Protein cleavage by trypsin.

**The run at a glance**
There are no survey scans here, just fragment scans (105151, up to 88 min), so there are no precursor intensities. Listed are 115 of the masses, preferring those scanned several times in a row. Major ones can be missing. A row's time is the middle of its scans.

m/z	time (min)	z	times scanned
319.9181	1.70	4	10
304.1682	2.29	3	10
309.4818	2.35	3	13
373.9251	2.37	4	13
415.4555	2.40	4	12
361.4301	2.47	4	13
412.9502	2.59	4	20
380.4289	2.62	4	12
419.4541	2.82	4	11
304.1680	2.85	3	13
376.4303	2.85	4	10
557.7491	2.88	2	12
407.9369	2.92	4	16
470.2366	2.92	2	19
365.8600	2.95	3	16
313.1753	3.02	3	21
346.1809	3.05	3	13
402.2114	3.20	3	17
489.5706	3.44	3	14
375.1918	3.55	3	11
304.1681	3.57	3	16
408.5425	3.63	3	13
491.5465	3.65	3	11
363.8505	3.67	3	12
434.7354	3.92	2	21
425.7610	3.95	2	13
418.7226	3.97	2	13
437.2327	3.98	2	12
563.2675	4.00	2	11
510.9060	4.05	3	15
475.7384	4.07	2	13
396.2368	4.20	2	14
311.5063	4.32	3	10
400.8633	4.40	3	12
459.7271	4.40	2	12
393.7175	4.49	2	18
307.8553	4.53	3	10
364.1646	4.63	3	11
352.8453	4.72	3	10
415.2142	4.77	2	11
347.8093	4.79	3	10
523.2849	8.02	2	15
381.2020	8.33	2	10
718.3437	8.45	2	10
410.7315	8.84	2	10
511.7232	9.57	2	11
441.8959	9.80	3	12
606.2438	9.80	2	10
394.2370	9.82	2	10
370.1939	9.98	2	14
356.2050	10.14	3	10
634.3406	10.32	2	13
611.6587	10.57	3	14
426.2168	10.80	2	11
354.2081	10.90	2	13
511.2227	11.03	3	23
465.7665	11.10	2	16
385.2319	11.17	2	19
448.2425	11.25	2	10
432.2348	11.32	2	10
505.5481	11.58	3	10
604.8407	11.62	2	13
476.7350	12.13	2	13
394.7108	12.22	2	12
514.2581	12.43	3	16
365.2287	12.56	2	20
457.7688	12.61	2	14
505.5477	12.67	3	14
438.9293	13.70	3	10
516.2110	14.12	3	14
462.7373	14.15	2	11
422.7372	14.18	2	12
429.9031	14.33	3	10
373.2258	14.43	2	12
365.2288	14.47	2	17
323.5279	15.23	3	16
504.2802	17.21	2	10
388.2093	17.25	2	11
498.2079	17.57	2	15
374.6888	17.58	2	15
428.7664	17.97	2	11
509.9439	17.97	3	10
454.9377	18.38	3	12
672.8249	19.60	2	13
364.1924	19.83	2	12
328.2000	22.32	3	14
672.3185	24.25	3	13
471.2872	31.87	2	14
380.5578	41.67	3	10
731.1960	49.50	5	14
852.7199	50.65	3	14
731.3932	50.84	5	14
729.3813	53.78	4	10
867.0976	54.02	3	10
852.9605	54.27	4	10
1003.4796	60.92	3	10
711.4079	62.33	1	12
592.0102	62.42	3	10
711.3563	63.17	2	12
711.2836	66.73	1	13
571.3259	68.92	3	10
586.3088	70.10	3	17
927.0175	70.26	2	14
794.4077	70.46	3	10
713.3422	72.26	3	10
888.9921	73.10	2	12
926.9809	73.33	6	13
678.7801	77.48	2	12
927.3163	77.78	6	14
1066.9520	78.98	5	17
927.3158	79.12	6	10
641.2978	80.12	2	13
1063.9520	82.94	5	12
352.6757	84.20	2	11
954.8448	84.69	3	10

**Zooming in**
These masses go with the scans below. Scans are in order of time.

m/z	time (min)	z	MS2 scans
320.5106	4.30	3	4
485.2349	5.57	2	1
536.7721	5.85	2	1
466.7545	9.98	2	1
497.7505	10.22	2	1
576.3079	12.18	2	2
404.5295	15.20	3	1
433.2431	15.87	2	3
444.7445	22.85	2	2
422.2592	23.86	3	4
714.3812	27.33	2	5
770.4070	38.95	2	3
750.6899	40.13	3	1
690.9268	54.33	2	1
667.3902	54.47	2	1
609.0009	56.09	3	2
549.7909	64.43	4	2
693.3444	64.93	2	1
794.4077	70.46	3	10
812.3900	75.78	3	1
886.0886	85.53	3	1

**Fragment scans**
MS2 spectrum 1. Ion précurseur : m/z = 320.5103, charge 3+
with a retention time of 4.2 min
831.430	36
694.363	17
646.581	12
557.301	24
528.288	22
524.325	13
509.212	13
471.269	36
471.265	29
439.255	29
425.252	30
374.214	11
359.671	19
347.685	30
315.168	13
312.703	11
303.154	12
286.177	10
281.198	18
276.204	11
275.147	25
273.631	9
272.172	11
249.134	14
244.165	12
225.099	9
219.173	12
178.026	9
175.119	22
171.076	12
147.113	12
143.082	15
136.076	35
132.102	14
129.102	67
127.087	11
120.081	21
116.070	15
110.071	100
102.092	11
Matched peaks: {"175.119": "y1 +R", "272.172": "y2 +P", "557.301": "y5 +IDG", "694.363": "y6 +H", "347.685": "y6²⁺", "831.430": "y7 +H", "249.134": "b2-NH3", "110.071": "imm(H)"}
Possible peptides:
1. KHHIDGPR | very strong

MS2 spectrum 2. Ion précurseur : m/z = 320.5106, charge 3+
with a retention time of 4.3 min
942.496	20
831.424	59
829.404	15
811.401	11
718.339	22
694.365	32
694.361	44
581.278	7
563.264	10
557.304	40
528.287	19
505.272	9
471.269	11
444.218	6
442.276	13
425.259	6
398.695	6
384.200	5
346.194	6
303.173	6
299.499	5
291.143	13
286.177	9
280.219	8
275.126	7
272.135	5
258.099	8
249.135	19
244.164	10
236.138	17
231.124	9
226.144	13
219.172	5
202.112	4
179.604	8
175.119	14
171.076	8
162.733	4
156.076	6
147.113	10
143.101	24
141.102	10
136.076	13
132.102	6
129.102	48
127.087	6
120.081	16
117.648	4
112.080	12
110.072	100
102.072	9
The same precursor as scan 1 and at about the same time. The peaks in common include scan 1's y1, y5, y6 and y7.
Matched peaks: {"175.119": "y1 +R", "444.218": "y4 +DGP", "557.304": "y5 +I", "694.361": "y6 +H", "831.424": "y7 +H", "202.112": "b3²⁺ +KHH", "249.135": "b2-NH3", "384.200": "b7-H2O²⁺", "110.072": "imm(H)"}
Possible peptides:
1. KHHIDGPR | very strong

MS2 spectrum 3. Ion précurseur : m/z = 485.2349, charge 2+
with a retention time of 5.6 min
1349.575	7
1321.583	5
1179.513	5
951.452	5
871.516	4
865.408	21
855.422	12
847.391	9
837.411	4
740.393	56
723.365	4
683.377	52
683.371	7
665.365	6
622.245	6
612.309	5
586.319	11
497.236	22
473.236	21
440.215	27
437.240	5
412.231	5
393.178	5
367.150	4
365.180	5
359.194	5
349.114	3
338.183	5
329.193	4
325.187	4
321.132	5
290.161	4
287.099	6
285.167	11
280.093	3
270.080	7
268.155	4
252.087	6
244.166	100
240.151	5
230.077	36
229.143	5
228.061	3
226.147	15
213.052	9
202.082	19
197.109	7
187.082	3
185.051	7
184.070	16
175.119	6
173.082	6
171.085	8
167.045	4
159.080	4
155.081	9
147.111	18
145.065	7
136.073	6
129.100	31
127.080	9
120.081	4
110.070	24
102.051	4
Matched peaks: {"147.111": "y1 +K", "244.166": "y2 +P", "359.194": "y3 +D", "473.236": "y4 +N", "586.319": "y5 +I", "683.371": "y6 +P", "740.393": "y7 +G", "855.422": "y8 +D", "230.077": "b2 +ND", "287.099": "b3 +G", "497.236": "b5 +PI", "665.365": "y6-H2O", "723.365": "y7-NH3", "837.411": "y8-H2O", "213.052": "b2-NH3", "202.082": "a2", "155.081": "int GP", "325.187": "int PIN", "440.215": "int PIND"}
Possible peptides:
1. NDGPINDPK | very strong

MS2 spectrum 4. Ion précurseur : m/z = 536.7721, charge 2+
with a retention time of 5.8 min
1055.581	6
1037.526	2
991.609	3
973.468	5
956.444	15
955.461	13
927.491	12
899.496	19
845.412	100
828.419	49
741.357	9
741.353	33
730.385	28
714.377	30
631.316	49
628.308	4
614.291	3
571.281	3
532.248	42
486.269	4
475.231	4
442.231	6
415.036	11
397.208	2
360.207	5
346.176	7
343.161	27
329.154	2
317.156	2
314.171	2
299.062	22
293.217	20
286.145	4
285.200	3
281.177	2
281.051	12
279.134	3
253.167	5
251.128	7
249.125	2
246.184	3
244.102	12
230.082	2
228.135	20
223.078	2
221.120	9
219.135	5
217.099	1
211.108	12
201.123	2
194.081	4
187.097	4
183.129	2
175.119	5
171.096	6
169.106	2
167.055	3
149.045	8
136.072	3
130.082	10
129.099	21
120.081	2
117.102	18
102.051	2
Matched peaks: {"175.119": "y1 +R", "475.231": "y4 +ENG", "532.248": "y5 +G", "631.316": "y6 +V", "730.385": "y7 +V", "845.412": "y8 +D", "973.468": "y9 +Q", "228.135": "b2 +VQ", "343.161": "b3 +D", "442.231": "b4 +V", "329.154": "y3-NH3", "614.291": "y6-NH3", "955.461": "y9-H2O", "956.444": "y9-NH3", "211.108": "b2-NH3", "314.171": "int DVV"}
Possible peptides:
1. VQDVVGENGR | very strong

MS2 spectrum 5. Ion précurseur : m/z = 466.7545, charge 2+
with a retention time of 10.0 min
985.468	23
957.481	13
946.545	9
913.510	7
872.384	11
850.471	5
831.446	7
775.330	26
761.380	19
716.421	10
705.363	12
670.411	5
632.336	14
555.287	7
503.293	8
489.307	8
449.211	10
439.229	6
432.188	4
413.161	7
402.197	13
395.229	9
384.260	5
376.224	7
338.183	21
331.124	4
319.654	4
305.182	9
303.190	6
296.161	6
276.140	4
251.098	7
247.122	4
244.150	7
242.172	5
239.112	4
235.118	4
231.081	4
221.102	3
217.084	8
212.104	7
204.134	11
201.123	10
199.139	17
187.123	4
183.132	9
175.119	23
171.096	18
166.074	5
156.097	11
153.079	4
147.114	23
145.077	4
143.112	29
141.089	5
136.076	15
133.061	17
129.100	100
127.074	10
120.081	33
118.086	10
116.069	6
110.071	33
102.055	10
Matched peaks: {"147.114": "y1 +K", "204.134": "y2 +G", "305.182": "y3 +T", "376.224": "y4 +A", "489.307": "y5 +L", "716.421": "y7 +NL", "831.446": "y8 +D", "217.084": "b2 +TD", "331.124": "b3 +N"}
Possible peptides:
1. TDNLLATGK | strong

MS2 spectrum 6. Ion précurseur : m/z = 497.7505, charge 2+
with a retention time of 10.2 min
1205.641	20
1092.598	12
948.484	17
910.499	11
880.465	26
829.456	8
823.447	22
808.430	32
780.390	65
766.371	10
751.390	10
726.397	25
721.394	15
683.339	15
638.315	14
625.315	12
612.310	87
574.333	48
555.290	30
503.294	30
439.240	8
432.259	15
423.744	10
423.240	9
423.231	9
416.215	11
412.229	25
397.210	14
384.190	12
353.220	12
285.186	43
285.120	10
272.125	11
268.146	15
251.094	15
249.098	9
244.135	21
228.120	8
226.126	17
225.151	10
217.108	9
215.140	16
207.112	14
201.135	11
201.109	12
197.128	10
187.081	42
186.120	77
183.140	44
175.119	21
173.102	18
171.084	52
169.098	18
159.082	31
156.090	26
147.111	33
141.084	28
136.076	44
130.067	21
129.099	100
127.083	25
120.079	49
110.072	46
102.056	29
Matched peaks: {"175.119": "y1 +R", "432.259": "y4 +SVA", "503.294": "y5 +A", "574.333": "y6 +A", "721.394": "y7 +F", "808.430": "y8 +S", "102.056": "imm(E)", "120.079": "imm(F)"}
Possible peptides:
1. GESFAASVAR | strong

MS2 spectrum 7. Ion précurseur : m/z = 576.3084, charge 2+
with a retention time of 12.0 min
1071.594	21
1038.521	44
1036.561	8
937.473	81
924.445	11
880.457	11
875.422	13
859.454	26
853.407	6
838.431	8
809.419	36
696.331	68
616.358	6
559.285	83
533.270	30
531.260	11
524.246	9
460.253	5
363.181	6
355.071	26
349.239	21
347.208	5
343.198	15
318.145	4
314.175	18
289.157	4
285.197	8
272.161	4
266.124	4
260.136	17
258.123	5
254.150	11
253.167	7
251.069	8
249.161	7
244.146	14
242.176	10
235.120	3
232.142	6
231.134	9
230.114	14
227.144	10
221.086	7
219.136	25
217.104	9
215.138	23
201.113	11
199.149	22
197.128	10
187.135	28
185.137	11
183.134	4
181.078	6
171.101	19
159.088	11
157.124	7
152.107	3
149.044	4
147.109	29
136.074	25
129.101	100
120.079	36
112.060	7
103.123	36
Matched peaks: {"347.208": "y3 +ATR", "533.270": "y5 +GE", "696.331": "y6 +Y", "809.419": "y7 +I", "880.457": "y8 +A", "937.473": "y9 +G", "1038.521": "y10 +T", "215.138": "b2 +IT", "272.161": "b3 +G", "343.198": "b4 +A", "197.128": "b2-H2O", "254.150": "b3-H2O", "230.114": "int TGA", "136.074": "imm(Y)"}
Possible peptides:
1. ITGAIYGEATR | very strong

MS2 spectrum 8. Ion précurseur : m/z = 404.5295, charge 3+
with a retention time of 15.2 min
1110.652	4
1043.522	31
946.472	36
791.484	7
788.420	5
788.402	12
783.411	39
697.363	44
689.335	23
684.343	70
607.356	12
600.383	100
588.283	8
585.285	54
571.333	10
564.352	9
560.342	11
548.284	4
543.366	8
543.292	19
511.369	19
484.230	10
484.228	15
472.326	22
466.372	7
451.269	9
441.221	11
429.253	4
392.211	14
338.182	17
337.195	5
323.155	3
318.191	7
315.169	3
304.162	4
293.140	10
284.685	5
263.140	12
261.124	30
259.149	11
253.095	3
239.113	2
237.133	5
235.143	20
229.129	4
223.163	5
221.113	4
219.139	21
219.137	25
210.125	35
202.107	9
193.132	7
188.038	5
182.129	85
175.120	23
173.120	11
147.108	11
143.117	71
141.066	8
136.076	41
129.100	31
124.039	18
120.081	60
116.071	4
Matched peaks: {"175.120": "y1 +R", "304.162": "y2 +E", "441.221": "y3 +H", "221.113": "y3²⁺", "588.283": "y4 +F", "689.335": "y5 +T", "788.402": "y6 +V", "141.066": "b2-CH4SO", "120.081": "imm(F)"}
Possible peptides:
1. GM[Oxidation]AFVTFHER selected as M+1 | moderate

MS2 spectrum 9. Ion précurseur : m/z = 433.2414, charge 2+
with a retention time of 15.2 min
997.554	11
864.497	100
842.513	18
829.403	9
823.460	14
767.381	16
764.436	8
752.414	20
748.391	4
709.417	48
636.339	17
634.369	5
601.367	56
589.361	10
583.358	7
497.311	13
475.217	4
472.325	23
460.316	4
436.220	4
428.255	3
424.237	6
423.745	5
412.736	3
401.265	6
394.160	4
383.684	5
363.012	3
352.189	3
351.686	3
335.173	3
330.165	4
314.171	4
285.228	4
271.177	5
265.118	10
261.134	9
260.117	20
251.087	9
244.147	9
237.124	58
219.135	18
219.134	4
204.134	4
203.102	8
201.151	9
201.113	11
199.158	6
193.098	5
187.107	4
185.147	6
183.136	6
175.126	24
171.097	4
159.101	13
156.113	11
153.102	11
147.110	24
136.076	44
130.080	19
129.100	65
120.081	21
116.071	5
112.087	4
Matched peaks: {"472.325": "y4", "601.367": "y5 +E", "764.436": "y6 +Y", "265.118": "b2 +TY", "394.160": "b3 +E", "271.177": "y2-NH3", "583.358": "y5-H2O", "237.124": "a2", "424.237": "p-H2O²⁺", "314.171": "int EAI", "112.087": "imm(R-NH3)", "136.076": "imm(Y)"}
Possible peptides:
1. TYEAIIR | strong

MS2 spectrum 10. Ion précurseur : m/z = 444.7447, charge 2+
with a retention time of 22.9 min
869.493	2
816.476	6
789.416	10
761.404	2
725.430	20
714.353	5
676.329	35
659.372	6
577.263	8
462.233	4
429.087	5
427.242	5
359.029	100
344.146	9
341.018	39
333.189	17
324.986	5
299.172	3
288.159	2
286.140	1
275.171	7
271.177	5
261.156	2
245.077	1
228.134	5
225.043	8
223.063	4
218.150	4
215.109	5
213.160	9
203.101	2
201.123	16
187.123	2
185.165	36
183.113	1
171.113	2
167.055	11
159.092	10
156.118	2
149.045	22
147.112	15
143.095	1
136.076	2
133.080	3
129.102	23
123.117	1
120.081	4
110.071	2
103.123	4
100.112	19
Matched peaks: {"147.112": "y1 +K", "333.189": "y2 +W", "462.233": "y3 +E", "577.263": "y4 +D", "676.329": "y5 +V", "789.416": "y6 +I", "213.160": "b2 +VI", "129.102": "y1-H2O", "185.165": "a2", "344.146": "int VDE", "159.092": "imm(W)"}
Possible peptides:
1. VIVDEWK | very strong

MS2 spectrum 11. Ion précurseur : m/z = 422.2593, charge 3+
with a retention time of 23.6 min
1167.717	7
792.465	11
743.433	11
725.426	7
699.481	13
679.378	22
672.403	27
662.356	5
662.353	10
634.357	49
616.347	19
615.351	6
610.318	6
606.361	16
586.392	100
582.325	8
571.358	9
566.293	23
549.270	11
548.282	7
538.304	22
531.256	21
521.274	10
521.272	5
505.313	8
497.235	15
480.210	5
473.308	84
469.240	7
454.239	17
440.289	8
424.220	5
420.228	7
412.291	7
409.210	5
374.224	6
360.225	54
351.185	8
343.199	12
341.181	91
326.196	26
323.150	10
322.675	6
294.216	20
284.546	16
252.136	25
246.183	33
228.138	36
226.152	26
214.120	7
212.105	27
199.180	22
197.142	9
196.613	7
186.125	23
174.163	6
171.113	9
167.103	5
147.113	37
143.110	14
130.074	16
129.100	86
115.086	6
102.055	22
Matched peaks: {"147.113": "y1 +K", "246.183": "y2 +V", "360.225": "y3 +N", "473.308": "y4 +I", "586.392": "y5 +L", "699.481": "y6 +L", "1167.717": "y10", "226.152": "b2 +PK", "566.293": "b5 +PNE", "679.378": "b6 +L", "792.465": "b7 +L", "343.199": "y3-NH3", "420.228": "b4-NH3", "548.282": "b5-H2O", "549.270": "b5-NH3", "662.353": "b6-NH3", "440.289": "int LINV", "469.240": "int KPNE", "102.055": "imm(E)"}
Possible peptides:
1. PKPNELLINVK | weak
2. PKPNEILINVK | weak

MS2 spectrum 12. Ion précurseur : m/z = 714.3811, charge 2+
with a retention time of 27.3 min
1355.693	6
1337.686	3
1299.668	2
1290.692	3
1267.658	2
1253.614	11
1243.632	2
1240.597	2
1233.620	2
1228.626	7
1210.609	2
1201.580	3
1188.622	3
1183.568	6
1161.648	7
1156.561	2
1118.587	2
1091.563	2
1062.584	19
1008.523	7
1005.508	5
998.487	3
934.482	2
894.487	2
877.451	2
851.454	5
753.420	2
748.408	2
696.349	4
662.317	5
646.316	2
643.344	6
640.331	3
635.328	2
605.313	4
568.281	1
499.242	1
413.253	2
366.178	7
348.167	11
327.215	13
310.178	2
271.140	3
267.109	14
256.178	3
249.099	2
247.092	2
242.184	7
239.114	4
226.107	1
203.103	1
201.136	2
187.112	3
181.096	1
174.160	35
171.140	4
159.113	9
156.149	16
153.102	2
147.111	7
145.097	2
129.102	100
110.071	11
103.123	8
Matched peaks: {"147.111": "y1 +K", "310.178": "y2 +Y", "894.487": "y7", "1062.584": "y9 +PA", "1161.648": "y10 +V", "1290.692": "y11 +E", "267.109": "b2 +HE", "366.178": "b3 +V", "748.408": "b7", "877.451": "b8 +E", "1005.508": "b9 +Q", "1118.587": "b10 +L", "129.102": "y1-H2O", "249.099": "b2-H2O", "348.167": "b3-H2O", "239.114": "a2", "640.331": "int PATLEQ", "110.071": "imm(H)"}
Possible peptides:
1. HEVPATLEQLYK | very strong

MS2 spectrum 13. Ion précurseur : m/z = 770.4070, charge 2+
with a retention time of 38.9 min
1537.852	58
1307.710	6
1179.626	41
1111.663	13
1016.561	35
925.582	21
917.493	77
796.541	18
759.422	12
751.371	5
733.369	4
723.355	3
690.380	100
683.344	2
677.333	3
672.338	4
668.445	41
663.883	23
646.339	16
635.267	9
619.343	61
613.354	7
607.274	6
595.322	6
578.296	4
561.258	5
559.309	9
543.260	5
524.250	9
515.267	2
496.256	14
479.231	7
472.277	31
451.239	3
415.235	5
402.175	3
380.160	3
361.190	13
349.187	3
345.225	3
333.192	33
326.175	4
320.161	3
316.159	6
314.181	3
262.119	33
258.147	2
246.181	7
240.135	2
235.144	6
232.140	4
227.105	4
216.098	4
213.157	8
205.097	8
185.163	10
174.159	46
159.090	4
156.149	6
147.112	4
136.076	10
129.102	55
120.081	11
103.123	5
Matched peaks: {"147.112": "y1 +K", "246.181": "y2 +V", "472.277": "y4 +PE", "559.309": "y5 +S", "646.339": "y6 +S", "759.422": "y7 +L", "917.493": "y9 +GT", "1016.561": "y10 +V", "1179.626": "y11 +Y", "205.097": "b2 +FG", "262.119": "b3 +G", "361.190": "b4 +V", "524.250": "b5 +Y", "129.102": "y1-H2O", "333.192": "a4", "496.256": "a5", "240.135": "int VGT-H2O", "258.147": "int VGT", "320.161": "int GVY", "120.081": "imm(F)", "136.076": "imm(Y)"}
Possible peptides:
1. FGGVYVGTLSSPEVK | very strong

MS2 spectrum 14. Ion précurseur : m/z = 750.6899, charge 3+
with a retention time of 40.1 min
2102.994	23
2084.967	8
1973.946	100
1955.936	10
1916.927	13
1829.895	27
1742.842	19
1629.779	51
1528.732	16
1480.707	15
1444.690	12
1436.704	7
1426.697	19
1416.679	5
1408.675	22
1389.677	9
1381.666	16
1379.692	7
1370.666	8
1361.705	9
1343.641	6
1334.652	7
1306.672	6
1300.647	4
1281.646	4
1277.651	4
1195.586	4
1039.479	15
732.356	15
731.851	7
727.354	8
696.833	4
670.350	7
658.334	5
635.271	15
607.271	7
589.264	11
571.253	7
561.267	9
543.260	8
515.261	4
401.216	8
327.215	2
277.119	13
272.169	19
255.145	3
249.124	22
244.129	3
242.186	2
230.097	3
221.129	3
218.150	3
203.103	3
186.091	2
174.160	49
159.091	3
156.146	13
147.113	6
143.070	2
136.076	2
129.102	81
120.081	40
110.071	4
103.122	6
Matched peaks: {"272.169": "y2 +PR", "401.216": "y3 +E", "1039.479": "y9", "1195.586": "y10 +R", "1381.666": "y11 +W", "1528.732": "y12 +F", "1629.779": "y13 +T", "1742.842": "y14 +I", "1829.895": "y15 +S", "1916.927": "y16 +S", "1973.946": "y17 +G", "2102.994": "y18 +E", "277.119": "b2 +FE", "255.145": "y2-NH3", "1955.936": "y17-H2O", "2084.967": "y18-H2O", "249.124": "a2", "120.081": "imm(F)", "159.091": "imm(W)"}
Possible peptides:
1. FEGSSITFWRPPTNNDEPR | very strong

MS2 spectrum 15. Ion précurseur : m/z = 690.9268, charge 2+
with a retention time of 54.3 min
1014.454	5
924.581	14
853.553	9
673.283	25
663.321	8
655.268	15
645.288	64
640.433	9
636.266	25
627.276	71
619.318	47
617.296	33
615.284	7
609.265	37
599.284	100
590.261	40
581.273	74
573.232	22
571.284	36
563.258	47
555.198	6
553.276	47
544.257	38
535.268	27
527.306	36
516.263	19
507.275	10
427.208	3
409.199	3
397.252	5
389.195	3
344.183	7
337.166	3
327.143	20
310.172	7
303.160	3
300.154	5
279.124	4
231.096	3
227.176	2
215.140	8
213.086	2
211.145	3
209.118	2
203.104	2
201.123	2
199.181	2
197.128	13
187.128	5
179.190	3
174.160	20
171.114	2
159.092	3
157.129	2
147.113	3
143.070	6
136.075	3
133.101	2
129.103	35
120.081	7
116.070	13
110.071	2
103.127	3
Matched peaks: {"147.113": "y1 +K", "853.553": "y8", "215.140": "b2 +LT", "344.183": "b3 +E", "129.103": "y1-H2O", "201.123": "y2-NH3", "197.128": "b2-H2O"}
Possible peptides:
1. LTEIANVIPVIAK | strong

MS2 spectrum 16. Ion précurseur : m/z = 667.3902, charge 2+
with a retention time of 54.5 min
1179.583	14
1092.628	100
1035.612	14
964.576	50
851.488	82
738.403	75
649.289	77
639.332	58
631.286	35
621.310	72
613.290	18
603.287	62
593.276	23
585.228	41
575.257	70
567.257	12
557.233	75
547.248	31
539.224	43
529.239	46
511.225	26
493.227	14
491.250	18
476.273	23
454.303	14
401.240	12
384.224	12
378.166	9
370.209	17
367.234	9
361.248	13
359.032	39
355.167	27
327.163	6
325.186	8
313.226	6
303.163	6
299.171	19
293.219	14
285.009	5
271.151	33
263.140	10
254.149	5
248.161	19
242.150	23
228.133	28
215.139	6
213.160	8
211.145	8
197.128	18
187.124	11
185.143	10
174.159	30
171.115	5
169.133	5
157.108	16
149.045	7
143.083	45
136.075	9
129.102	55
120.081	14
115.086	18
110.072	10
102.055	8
Matched peaks: {"248.161": "y2 +TK", "361.248": "y3 +I", "476.273": "y4 +D", "639.332": "y5 +Y", "738.403": "y6 +V", "851.488": "y7 +I", "964.576": "y8 +L", "1035.612": "y9 +A", "1092.628": "y10 +G", "143.083": "b2 +AA", "242.150": "b3 +V", "299.171": "b4 +G", "370.209": "b5 +A", "129.102": "y1-H2O", "115.086": "a2", "228.133": "int AVG", "378.166": "int VYD", "491.250": "int IVYD", "493.227": "int YDIT", "136.075": "imm(Y)"}
Possible peptides:
1. AAVGALIVYDITK | very strong

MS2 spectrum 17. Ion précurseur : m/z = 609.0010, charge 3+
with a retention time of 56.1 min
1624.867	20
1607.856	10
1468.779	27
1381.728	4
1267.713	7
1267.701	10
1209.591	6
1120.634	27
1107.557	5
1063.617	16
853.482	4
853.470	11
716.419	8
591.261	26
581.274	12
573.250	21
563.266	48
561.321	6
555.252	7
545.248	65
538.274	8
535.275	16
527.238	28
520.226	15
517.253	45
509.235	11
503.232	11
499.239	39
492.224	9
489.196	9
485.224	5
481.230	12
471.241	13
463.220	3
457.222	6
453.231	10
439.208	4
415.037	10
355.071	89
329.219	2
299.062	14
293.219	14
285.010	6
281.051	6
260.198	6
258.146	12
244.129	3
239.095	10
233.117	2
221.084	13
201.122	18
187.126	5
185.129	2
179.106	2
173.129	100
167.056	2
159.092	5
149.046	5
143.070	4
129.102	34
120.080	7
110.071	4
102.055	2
Matched peaks: {"260.198": "y2 +LK", "716.419": "y6", "853.482": "y7 +H", "1063.617": "y9 +PL", "1120.634": "y10 +G", "1267.701": "y11 +F", "1381.728": "y12 +N", "1468.779": "y13 +S", "1624.867": "y15 +GV", "201.122": "b2 +SI", "258.146": "b3 +G", "129.102": "y1-H2O", "1607.856": "y15-NH3", "173.129": "a2", "244.129": "int GVS", "471.241": "int DELL", "102.055": "imm(E)", "110.071": "imm(H)", "120.080": "imm(F)"}
Possible peptides:
1. SIGVSNFGPLHVDELLK | very strong

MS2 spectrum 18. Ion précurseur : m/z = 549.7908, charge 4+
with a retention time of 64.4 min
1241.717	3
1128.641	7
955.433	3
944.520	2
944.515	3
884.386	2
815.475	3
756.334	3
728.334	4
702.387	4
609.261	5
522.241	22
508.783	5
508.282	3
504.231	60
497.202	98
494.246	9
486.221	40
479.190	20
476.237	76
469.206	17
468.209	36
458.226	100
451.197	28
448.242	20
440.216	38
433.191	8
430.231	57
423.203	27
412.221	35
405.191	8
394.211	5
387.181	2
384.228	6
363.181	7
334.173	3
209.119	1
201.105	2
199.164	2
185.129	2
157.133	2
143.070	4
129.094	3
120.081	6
Matched peaks: {"702.387": "y6", "815.475": "y7 +L", "944.515": "y8 +E", "508.282": "y9²⁺ +A", "1128.641": "y10 +L", "1241.717": "y11 +L", "609.261": "b5", "756.334": "b6 +F", "884.386": "b7 +Q", "955.433": "b8 +A", "469.206": "b8-H2O²⁺", "728.334": "a6", "120.081": "imm(F)"}
Possible peptides:
1. DIHQDFQALLAELNKPSTR | strong

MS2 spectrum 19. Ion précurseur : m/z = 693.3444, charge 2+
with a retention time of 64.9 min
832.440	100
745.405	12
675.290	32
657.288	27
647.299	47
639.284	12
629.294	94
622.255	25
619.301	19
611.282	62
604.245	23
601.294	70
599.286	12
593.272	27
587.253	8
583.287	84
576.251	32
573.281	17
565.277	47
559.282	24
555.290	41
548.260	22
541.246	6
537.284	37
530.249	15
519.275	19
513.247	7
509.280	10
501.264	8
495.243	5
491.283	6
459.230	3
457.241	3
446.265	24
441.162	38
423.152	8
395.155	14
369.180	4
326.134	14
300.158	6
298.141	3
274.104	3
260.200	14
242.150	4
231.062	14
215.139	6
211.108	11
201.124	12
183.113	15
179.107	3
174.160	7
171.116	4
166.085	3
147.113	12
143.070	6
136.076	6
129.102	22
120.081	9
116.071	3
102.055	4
Matched peaks: {"147.113": "y1 +K", "260.200": "y2 +L", "446.265": "y4 +GE", "745.405": "y7 +DAL", "832.440": "y8 +S", "211.108": "b2 +[Gln->pyro-Glu]-QV", "326.134": "b3 +D", "441.162": "b4 +D", "129.102": "y1-H2O", "423.152": "b4-H2O", "183.113": "a2", "298.141": "a3", "242.150": "int ALG", "274.104": "int SDA", "300.158": "int DAL", "102.055": "imm(E)"}
Possible peptides:
1. [Gln->pyro-Glu]-QVDDISDALGELK | very strong

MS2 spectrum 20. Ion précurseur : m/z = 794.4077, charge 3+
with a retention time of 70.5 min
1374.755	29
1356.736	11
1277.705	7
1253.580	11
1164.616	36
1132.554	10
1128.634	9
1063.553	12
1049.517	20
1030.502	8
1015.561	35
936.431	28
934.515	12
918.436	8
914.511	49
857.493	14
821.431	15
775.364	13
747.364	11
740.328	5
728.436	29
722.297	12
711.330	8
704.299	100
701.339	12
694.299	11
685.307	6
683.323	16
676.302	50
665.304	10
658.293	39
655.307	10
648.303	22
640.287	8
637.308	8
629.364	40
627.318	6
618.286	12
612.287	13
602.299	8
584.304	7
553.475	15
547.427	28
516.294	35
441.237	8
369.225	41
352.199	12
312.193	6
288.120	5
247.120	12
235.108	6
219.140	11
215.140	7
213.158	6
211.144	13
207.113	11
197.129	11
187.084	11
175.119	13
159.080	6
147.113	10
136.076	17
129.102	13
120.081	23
Matched peaks: {"175.119": "y1 +R", "369.225": "y3 +PP", "516.294": "y4 +F", "857.493": "y7 +EVI", "914.511": "y8 +G", "1015.561": "y9 +T", "1128.634": "y10 +L", "235.108": "b2 +AY", "936.431": "b8", "1049.517": "b9 +I", "1253.580": "b11 +TC", "352.199": "y3-NH3", "1132.554": "b10-H2O", "618.286": "b11-H2O²⁺", "207.113": "a2", "288.120": "int TGE", "120.081": "imm(F)", "136.076": "imm(Y)"}
Possible peptides:
1. AYTEKDDLITCLTGEVIFPPR | very strong

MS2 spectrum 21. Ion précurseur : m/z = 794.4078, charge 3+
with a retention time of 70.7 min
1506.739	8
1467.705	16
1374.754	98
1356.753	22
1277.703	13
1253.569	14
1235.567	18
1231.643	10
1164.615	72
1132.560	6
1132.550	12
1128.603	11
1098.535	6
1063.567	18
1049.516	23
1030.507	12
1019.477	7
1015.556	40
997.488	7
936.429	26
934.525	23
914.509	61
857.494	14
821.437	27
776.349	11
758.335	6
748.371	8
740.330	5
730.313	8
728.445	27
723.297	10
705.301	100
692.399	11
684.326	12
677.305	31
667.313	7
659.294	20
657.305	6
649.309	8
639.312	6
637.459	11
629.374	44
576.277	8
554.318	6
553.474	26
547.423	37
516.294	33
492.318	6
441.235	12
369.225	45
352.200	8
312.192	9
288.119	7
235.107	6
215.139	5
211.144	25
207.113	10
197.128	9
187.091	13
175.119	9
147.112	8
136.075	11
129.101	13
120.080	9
The same precursor as scan 20 and at about the same time. The peaks in common include that scan's b9, b11, y1, y3, y4, y7, y8 and y9.
Matched peaks: {"175.119": "y1 +R", "369.225": "y3 +PP", "516.294": "y4 +F", "629.374": "y5 +I", "728.445": "y6 +V", "857.494": "y7 +E", "914.509": "y8 +G", "1015.556": "y9 +T", "1231.643": "y11 +CL", "235.107": "b2 +AY", "936.429": "b8", "1049.516": "b9 +I", "1253.569": "b11 +TC", "1467.705": "b13 +LT", "352.200": "y3-NH3", "1132.550": "b10-H2O", "1235.567": "b11-H2O", "207.113": "a2", "288.119": "int TGE", "120.080": "imm(F)", "136.075": "imm(Y)"}
Possible peptides:
1. AYTEKDDLITCLTGEVIFPPR | very strong

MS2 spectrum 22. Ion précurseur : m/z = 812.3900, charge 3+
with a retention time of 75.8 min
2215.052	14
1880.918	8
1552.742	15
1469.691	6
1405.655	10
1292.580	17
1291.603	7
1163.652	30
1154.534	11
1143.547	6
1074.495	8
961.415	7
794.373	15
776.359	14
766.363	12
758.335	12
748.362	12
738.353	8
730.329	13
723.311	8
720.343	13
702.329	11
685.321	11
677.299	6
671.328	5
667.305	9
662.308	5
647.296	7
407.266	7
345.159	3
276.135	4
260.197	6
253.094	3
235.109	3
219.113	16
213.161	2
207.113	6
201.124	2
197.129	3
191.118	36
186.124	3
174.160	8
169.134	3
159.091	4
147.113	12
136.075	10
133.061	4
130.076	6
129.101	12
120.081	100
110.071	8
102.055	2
Matched peaks: {"147.113": "y1 +K", "260.197": "y2 +I", "407.266": "y3 +F", "647.296": "y11²⁺", "1880.918": "y16", "2215.052": "y19 +GNY", "1143.547": "y20²⁺ +A", "219.113": "b2 +FA", "276.135": "b3 +G", "129.101": "y1-H2O", "191.118": "a2", "201.124": "int SL", "213.161": "int LV", "102.055": "imm(E)", "110.071": "imm(H)", "120.081": "imm(F)", "136.075": "imm(Y)"}
Possible peptides:
1. FAGNYDLVFLHCEVSLCDFIK selected as M+2 | moderate
2. FAGN[Deamidated]YDLVFLHCEVSLCDFIK selected as M+1 | very weak

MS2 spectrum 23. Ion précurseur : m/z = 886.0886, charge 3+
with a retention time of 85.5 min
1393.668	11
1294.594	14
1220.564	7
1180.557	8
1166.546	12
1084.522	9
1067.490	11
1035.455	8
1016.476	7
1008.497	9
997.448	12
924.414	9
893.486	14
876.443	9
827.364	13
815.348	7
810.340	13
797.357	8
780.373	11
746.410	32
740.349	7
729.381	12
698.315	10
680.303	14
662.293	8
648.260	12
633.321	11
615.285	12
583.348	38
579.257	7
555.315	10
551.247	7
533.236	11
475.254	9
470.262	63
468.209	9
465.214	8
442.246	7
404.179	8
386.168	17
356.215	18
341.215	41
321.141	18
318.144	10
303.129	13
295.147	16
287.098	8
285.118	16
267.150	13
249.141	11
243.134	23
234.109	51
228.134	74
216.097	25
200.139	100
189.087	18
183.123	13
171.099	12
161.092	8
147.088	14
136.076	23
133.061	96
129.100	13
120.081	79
Matched peaks: {"133.061": "y1 +N", "234.109": "y2 +T", "321.141": "y3 +S", "468.209": "y4 +F", "615.285": "y5 +F", "228.134": "b2 +NI", "341.215": "b3 +I", "470.262": "b4 +E", "583.348": "b5 +L", "746.410": "b6 +Y", "893.486": "b7 +F", "1008.497": "b8 +D", "216.097": "y2-H2O", "303.129": "y3-H2O", "729.381": "b6-NH3", "876.443": "b7-NH3", "200.139": "a2", "161.092": "int ST-CO", "189.087": "int ST", "243.134": "int IE", "267.150": "int FF-CO", "287.098": "int DNG", "295.147": "int FF", "404.179": "int STNT", "120.081": "imm(F)", "136.076": "imm(Y)"}
Possible peptides:
1. NIIELYFDNGNVVSTNTFFFSTN | very strong

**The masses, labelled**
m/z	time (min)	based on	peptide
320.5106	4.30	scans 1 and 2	KHHIDGPR
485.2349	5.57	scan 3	NDGPINDPK
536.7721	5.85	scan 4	VQDVVGENGR
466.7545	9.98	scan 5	TDNLLATGK
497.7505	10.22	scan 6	GESFAASVAR
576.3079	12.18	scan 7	ITGAIYGEATR
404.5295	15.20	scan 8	GM[Oxidation]AFVTFHER selected as M+1 (uncertain)
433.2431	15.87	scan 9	TYEAIIR
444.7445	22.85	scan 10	VIVDEWK
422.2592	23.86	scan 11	PKPNELLINVK (I or L uncertain)
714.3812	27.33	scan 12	HEVPATLEQLYK
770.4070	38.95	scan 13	FGGVYVGTLSSPEVK
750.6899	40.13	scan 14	FEGSSITFWRPPTNNDEPR
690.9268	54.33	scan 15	LTEIANVIPVIAK
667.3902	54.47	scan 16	AAVGALIVYDITK
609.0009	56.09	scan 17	SIGVSNFGPLHVDELLK
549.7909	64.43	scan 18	DIHQDFQALLAELNKPSTR
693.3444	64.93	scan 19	[Gln->pyro-Glu]-QVDDISDALGELK
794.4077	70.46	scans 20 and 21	AYTEKDDLITCLTGEVIFPPR
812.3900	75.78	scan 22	FAGNYDLVFLHCEVSLCDFIK selected as M+2 (uncertain)
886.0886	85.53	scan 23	NIIELYFDNGNVVSTNTFFFSTN